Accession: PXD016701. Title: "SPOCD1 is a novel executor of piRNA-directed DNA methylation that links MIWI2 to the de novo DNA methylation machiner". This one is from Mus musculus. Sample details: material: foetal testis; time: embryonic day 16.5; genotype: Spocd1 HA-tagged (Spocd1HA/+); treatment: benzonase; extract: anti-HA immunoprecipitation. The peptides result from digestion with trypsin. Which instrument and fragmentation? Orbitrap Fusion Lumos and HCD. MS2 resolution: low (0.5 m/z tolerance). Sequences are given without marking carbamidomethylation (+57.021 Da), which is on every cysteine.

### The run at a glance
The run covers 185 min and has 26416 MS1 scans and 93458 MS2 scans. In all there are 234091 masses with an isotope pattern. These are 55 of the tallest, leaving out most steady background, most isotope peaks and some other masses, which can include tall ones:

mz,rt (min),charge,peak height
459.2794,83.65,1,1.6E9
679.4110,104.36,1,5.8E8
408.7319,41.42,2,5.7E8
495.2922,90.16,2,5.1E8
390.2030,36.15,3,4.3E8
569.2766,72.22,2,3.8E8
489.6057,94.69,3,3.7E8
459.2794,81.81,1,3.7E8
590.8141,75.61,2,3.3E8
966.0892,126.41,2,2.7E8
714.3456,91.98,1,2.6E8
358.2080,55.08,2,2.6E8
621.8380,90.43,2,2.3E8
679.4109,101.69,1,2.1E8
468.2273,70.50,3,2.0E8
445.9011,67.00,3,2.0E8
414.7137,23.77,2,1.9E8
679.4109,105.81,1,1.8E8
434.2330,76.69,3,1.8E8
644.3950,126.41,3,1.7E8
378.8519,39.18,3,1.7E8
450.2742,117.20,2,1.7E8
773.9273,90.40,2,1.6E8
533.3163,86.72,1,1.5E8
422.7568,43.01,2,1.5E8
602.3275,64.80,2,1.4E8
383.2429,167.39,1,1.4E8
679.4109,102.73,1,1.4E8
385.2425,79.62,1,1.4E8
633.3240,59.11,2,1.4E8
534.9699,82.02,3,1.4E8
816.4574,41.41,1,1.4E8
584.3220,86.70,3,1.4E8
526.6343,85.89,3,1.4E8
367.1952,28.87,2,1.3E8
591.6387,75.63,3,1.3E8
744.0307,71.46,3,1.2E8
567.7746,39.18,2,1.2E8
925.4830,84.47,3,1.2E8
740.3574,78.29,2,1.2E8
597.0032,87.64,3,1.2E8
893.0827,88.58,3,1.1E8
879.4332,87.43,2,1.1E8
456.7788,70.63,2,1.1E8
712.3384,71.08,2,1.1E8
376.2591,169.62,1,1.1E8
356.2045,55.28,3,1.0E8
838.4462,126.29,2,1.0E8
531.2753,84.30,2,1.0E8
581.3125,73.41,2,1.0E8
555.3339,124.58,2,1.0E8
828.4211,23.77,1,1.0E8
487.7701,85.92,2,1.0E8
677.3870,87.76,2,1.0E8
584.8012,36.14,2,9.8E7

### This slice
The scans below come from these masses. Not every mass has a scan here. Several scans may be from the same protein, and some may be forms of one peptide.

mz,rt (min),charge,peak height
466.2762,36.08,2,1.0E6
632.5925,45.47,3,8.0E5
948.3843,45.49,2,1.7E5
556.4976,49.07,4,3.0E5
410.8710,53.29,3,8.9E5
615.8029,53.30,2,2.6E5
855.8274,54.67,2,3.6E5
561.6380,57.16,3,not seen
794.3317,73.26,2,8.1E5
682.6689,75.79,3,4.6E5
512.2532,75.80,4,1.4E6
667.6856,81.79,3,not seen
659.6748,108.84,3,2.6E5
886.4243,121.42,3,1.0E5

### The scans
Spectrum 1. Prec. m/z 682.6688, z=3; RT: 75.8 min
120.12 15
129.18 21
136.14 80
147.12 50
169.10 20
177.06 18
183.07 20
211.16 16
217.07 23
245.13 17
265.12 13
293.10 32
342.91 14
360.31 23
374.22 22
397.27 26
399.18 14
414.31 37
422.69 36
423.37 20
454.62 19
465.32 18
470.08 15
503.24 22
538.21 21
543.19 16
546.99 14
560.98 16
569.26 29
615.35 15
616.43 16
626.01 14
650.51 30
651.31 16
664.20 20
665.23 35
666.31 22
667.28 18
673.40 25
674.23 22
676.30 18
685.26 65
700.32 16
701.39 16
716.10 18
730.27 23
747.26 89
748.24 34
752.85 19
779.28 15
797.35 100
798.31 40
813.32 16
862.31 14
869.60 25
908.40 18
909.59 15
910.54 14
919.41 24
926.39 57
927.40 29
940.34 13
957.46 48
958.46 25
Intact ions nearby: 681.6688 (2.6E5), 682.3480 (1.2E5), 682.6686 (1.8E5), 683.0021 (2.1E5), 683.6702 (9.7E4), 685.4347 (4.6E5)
Top hit: GFNKNDAPLYEIN(deam)GDHLK (prob. 0.95)
Protein: Glypican-4 (Gpc4, P51655)
Peak assignments:
y7: 797.35
b7: 747.26
imm(Y): 136.14
y8: 926.39
y1: 147.12
b9: 957.46
y7 M+1: 798.31
b8(2+): 422.69
b7 M+1: 748.24
y11(2+): 650.51
y8 M+1: 927.40
y5: 569.26
y3: 397.27
b9 M+1: 958.46
b7-NH3 or b13-H2O(2+): 730.27
b7(2+): 374.22
b6: 676.30
a2: 177.06
y8-H2O: 908.40
b10(2+): 560.98
b11-H2O(2+): 616.43
b5-H2O: 543.19
imm(F): 120.12
y7(2+): 399.18

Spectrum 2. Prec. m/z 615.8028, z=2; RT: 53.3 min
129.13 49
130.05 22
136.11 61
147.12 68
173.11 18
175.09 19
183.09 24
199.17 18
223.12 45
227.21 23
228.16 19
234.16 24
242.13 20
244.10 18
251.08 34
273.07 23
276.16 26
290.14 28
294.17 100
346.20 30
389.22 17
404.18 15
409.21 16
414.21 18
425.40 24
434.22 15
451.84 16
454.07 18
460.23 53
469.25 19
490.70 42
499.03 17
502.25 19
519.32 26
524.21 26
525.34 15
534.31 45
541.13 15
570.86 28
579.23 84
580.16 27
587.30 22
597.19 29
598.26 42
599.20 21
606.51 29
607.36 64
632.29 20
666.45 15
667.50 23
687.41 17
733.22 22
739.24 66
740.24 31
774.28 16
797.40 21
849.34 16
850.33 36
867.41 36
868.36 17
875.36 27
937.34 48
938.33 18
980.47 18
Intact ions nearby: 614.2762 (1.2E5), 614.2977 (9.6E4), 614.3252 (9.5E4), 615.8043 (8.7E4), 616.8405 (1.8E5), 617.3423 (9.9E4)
Top hit: YSLQSKDDFK (prob. 0.99)
Protein: Glypican-4 (Gpc4, P51655)
Peak assignments:
y2: 294.17
b5: 579.23
y1: 147.12
y6: 739.24
y1-H2O: 129.13
b8: 937.34
y9(2+): 534.31
a2: 223.12
y8(2+): 490.70
y7: 867.41
b2: 251.08
y6 M+1: 740.24
b3-H2O: 346.20
b5 M+1: 580.16
y2-H2O: 276.16
y4: 524.21
b8 M+1: 938.33
y8: 980.47
y7 M+1: 868.36
y3: 409.21
y7(2+): 434.22

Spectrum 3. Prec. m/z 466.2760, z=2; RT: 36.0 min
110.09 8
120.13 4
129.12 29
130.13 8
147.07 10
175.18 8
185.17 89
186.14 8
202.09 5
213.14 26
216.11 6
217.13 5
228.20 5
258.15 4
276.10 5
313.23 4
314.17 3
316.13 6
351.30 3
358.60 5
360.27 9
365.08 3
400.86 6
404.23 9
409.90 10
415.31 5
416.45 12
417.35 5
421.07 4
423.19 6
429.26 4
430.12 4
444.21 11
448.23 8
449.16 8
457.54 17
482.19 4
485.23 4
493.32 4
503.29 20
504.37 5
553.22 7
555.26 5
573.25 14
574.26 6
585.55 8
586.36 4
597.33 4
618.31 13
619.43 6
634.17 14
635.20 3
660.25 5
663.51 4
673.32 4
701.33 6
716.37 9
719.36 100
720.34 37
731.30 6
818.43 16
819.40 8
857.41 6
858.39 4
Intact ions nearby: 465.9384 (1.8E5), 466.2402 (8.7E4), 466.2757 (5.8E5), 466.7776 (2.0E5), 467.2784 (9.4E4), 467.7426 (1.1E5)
Top hit: LVTDVKEK (prob. 0.99)
Protein: Glypican-4 (Gpc4, P51655)
Peak assignments:
y6: 719.36
a2: 185.17
y6 M+1: 720.34
y1-H2O: 129.12
b2: 213.14
y4: 503.29
p-H2O(2+): 457.54
y7: 818.43
y5: 618.31
y7(2+): 409.90
y1: 147.07
y6(2+): 360.27
y3: 404.23
y7 M+1: 819.40
y5 M+1: 619.43
y6-H2O: 701.33
y4 M+1: 504.37
y2: 276.10
b4: 429.26
y2-H2O: 258.15
y4-H2O: 485.23

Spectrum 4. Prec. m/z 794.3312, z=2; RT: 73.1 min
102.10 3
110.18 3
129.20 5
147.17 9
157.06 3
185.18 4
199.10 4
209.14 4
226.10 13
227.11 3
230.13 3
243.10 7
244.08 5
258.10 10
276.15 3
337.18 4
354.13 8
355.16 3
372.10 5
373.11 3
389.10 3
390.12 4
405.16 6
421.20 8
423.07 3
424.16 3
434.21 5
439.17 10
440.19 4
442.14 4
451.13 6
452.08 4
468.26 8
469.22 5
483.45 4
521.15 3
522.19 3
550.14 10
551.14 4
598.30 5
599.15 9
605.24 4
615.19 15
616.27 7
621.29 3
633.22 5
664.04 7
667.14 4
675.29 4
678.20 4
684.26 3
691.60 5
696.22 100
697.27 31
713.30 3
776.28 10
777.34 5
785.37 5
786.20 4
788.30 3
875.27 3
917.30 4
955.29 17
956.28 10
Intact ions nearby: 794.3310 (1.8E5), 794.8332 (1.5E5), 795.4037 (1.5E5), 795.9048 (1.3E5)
Top hit: ENQNFCVPCYEK (prob. 0.99)
Protein: Four and a half LIM domains protein 2 (Fhl2, O70433)
Peak assignments:
y5: 696.22
y5 M+1: 697.27
y7: 955.29
b5-H2O: 615.19
b2-H2O: 226.10
y2-H2O: 258.10
y7 M+1: 956.28
b6-NH3: 776.28
y3: 439.17
y4: 599.15
y1: 147.17
b3-H2O: 354.13
b4-H2O: 468.26
y3-H2O: 421.20
b2: 244.08
b3: 372.10
b5: 633.22
a5: 605.24
y5-H2O: 678.20
y3 M+1: 440.19
y2: 276.15
b7-NH3: 875.27

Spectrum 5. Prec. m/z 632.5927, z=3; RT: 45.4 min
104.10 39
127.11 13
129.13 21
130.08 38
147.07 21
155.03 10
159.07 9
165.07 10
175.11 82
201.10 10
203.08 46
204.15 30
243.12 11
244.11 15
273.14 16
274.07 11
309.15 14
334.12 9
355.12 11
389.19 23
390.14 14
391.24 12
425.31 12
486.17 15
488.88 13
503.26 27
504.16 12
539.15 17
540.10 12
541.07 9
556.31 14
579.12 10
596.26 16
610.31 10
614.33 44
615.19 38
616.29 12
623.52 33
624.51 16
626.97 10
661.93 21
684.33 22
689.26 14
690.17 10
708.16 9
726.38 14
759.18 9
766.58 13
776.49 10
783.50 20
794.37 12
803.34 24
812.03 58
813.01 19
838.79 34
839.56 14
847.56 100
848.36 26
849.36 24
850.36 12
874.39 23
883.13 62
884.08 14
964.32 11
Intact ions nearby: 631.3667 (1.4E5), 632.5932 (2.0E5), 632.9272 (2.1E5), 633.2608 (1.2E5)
Top hit: MAAGNENEDDCWNGKGK (prob. 0.99)
Protein: Glypican-4 (Gpc4, P51655)
Peak assignments:
y15(2+): 847.56
a2: 175.11
y16(2+): 883.13
y14(2+): 812.03
b2: 203.08
imm(M): 104.10
y1-NH3: 130.08
y2: 204.15
y5: 503.26
y7: 849.36
y4: 389.19
y11(2+): 661.93
y1: 147.07
y13(2+): 783.50
y6: 689.26
y12(2+): 726.38
y7 M+1: 850.36
y5 M+1: 504.16
y7(2+): 425.31
y8: 964.32
imm(W): 159.07

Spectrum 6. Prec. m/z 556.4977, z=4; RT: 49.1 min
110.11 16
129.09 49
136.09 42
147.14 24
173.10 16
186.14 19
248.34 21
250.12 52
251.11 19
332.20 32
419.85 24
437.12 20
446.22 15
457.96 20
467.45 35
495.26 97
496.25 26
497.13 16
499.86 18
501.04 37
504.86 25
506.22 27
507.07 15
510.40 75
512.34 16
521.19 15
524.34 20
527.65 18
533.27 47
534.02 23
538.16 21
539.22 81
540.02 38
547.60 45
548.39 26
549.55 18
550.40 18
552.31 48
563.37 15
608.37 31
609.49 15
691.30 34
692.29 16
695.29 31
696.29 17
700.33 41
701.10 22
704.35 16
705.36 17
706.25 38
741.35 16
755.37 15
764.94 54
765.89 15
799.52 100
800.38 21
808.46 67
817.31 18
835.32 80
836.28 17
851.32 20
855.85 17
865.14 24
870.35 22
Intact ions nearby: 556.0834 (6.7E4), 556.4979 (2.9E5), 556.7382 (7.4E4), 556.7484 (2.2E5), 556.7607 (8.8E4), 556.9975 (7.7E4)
Top hit: (ac)-TERFDCHHCNESLYGKK (prob. 0.99)
Protein: Four and a half LIM domains protein 2 (Fhl2, O70433)
Peak assignments:
y4: 495.26
b12(3+): 539.22
b11(3+): 510.40
b12(2+): 808.46
b11(2+): 764.94
y1-H2O: 129.09
p-H2O(4+): 552.31
imm(Y): 136.09
b10(2+): 700.33
b10(3+): 467.45
b5: 691.30
y3: 332.20
y6: 695.29
y5: 608.37
y4 M+1: 496.25
y1: 147.14
b13(2+): 865.14
y4(2+): 248.34
b6: 851.32
y6 M+1: 696.29
b13-H2O(2+): 855.85
imm(H): 110.11
b5 M+1: 692.29
b8(2+): 563.37
y5 M+1: 609.49

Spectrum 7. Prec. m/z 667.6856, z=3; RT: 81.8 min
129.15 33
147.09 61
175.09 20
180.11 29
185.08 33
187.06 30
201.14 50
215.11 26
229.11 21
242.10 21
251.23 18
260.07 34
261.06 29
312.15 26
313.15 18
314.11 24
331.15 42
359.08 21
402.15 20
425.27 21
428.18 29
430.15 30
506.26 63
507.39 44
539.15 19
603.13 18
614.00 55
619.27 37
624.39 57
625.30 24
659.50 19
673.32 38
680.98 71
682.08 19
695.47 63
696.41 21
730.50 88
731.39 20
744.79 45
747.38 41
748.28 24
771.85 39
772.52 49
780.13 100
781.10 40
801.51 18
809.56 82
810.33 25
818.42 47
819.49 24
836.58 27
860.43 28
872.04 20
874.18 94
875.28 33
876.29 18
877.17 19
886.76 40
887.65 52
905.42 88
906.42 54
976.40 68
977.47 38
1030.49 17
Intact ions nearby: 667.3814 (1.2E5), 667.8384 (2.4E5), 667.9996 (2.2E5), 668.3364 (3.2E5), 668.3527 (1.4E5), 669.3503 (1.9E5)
Top hit: EVTIVVLGNKCDLQEQR (prob. 0.99)
Protein: NF-kappa-B inhibitor-interacting Ras-like protein 2 (Nkiras2, Q9CR56)
Peak assignments:
y13(2+): 780.13
y12(2+): 730.50
y11(2+): 680.98
y10(2+): 624.39
a2: 201.14
y5: 673.32
y14(2+): 836.58
b3-H2O: 312.15
b2: 229.11
b4-H2O: 425.27
y1: 175.09
y8(2+): 539.15

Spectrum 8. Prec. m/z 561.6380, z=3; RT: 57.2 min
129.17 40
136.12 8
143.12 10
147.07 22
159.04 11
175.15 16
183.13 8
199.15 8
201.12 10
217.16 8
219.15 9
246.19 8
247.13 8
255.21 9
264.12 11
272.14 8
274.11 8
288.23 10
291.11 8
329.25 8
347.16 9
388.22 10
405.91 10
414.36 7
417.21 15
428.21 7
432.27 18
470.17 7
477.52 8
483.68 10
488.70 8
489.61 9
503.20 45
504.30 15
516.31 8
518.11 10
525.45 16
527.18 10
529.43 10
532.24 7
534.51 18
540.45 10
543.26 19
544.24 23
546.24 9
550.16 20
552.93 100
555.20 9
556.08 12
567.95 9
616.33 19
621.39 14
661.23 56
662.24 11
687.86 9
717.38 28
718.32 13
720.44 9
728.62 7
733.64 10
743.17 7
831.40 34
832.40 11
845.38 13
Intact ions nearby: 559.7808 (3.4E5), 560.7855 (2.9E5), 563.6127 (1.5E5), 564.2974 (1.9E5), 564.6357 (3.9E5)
Top hit: AKEIHCVQTIASVAR (prob. 0.99)
Protein: GATOR2 complex protein WDR24 (Wdr24, Q8CFJ9)
Peak assignments:
y10(2+): 552.93
b12-H2O(2+) or b12-NH3(2+): 661.23
y5: 503.20
y7: 717.38
y6: 616.33
b9(2+): 534.51
y4: 432.27
y1: 175.15
y5 M+1: 504.30
y11(2+): 621.39
y7 M+1: 718.32
y8: 845.38
b8(2+): 483.68
b2-NH3: 183.13
y2: 246.19
b3: 329.25

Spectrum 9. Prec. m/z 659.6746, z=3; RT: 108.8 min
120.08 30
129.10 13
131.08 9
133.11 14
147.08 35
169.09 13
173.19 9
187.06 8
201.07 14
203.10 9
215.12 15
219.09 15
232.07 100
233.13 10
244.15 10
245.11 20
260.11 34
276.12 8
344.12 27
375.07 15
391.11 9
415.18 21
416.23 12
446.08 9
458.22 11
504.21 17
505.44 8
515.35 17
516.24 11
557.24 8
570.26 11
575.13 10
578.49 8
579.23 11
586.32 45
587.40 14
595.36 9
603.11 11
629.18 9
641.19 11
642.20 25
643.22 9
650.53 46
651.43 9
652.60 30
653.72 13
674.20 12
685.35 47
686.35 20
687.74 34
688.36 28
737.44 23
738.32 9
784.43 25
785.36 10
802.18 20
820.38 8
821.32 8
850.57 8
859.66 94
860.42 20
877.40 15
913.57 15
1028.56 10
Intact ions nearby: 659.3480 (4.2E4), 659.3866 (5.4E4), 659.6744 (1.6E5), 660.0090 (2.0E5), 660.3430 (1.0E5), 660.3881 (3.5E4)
Top hit: CVDEVAFQDEVVAVLRK (prob. 0.99)
Protein: Replication factor C subunit 4 (Rfc4, Q99J62)
Peak assignments:
a2: 232.07
y15(2+): 859.66
y6: 685.35
y5: 586.32
y1: 147.08
b2: 260.11
imm(F): 120.08
y11(2+): 652.60
y12(2+): 688.36
y7: 784.43
y13(2+): 737.44
y14(2+): 802.18
y6 M+1: 686.35
b4: 504.21
y4: 515.35
y8: 913.57
b3: 375.07
y5 M+1: 587.40
y1-H2O: 129.10
b6: 674.20
y3: 416.23
y9: 1028.56
y7 M+1: 785.36
b7: 821.32
y15-H2O(2+): 850.57

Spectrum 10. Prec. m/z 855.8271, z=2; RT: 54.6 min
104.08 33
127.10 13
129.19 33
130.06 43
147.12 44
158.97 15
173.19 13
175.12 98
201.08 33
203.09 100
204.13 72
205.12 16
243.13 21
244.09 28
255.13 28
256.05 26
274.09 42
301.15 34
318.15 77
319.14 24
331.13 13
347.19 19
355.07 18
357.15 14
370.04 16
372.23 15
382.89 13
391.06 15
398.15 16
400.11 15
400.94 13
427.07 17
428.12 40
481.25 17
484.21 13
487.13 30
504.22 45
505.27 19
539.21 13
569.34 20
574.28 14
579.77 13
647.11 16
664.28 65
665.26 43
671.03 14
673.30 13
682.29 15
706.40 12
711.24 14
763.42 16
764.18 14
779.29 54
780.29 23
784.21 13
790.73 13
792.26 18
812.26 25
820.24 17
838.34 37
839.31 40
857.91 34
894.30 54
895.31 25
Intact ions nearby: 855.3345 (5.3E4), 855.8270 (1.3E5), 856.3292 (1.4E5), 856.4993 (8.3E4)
Relative to scan 5, this peptide measures about 185.12 Da lighter. Shared peaks include that scan's b2, y1 and y2. Shifted by that mass, divided by the ion's charge: scan 5's y5 to 318.15 (y3 here), y6 to 504.22 (y4 here), y7 to 664.28 (y5 here), y8 to 779.29 (y6 here), y11(2+) to 569.34 (y9(2+) here).
Top hit: MAAGNENEDDCWNGK (prob. 0.99)
Protein: Glypican-4 (Gpc4, P51655)
Peak assignments:
b2: 203.09
a2: 175.12
y3: 318.15
y2: 204.13
y5: 664.28
y6: 779.29
y7: 894.30
y4: 504.22
y1: 147.12
b3: 274.09
b5-NH3: 428.12
y7 M+1: 895.31
y6 M+1: 780.29
y9(2+): 569.34
y4 M+1: 505.27
b5-H2O: 427.07
imm(W): 158.97
b6: 574.28
b4: 331.13

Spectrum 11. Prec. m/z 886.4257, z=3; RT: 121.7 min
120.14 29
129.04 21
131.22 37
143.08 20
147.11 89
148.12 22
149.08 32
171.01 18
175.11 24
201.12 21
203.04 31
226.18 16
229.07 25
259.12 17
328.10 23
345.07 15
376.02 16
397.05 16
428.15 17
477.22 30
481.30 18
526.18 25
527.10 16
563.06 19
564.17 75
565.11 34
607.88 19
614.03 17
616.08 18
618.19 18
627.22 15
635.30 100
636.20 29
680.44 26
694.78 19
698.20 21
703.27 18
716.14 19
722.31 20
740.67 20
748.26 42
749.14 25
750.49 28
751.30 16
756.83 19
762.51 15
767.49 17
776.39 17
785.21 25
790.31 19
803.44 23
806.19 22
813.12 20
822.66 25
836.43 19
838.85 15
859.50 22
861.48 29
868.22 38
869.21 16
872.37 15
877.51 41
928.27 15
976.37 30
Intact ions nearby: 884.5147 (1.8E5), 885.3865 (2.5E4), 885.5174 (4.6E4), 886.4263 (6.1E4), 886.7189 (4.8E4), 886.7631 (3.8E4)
Top hit: AAQSSVTASPQTEEFFDLIASSQSR (prob. 0.99)
Protein: G-protein-signaling modulator 1 (Gpsm1, Q6IR34)
Peak assignments:
y6: 635.30
y5: 564.17
y7: 748.26
y5 M+1: 565.11
y9: 976.37
y4: 477.22
y8: 861.48
y6 M+1: 636.20
imm(F): 120.14
y7 M+1: 749.14
y1: 175.11
b9: 803.44
b2: 143.08
b14(2+): 694.78
b5-NH3: 428.15
y16(2+): 928.27

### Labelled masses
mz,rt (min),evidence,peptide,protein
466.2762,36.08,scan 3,LVTDVKEK,Gpc4
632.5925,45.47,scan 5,MAAGNENEDDCWNGKGK,Gpc4
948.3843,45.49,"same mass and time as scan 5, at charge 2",MAAGNENEDDCWNGKGK,Gpc4
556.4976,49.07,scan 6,(ac)-TERFDCHHCNESLYGKK,Fhl2
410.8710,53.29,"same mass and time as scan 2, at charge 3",YSLQSKDDFK,Gpc4
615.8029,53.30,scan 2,YSLQSKDDFK,Gpc4
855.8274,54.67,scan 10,MAAGNENEDDCWNGK,Gpc4
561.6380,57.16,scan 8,AKEIHCVQTIASVAR,Wdr24
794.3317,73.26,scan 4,ENQNFCVPCYEK,Fhl2
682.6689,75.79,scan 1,GFNKNDAPLYEIN(deam)GDHLK,Gpc4
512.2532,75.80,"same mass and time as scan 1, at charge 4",GFNKNDAPLYEIN(deam)GDHLK,Gpc4
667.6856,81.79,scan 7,EVTIVVLGNKCDLQEQR,Nkiras2
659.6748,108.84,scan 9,CVDEVAFQDEVVAVLRK,Rfc4
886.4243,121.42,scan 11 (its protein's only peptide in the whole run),AAQSSVTASPQTEEFFDLIASSQSR,Gpsm1 (rests on one peptide)

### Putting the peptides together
- Scans 1, 2, 3, 5 and 10: 5 peptides of Glypican-4 (Gpc4, P51655). These scans cover residues 41-58, 75-84, 385-392 and 413-429 of its 557 residues.
- Scans 4 and 6: 2 peptides of Four and a half LIM domains protein 2 (Fhl2, O70433). These scans cover residues 2-18 and 145-156 of its 279 residues.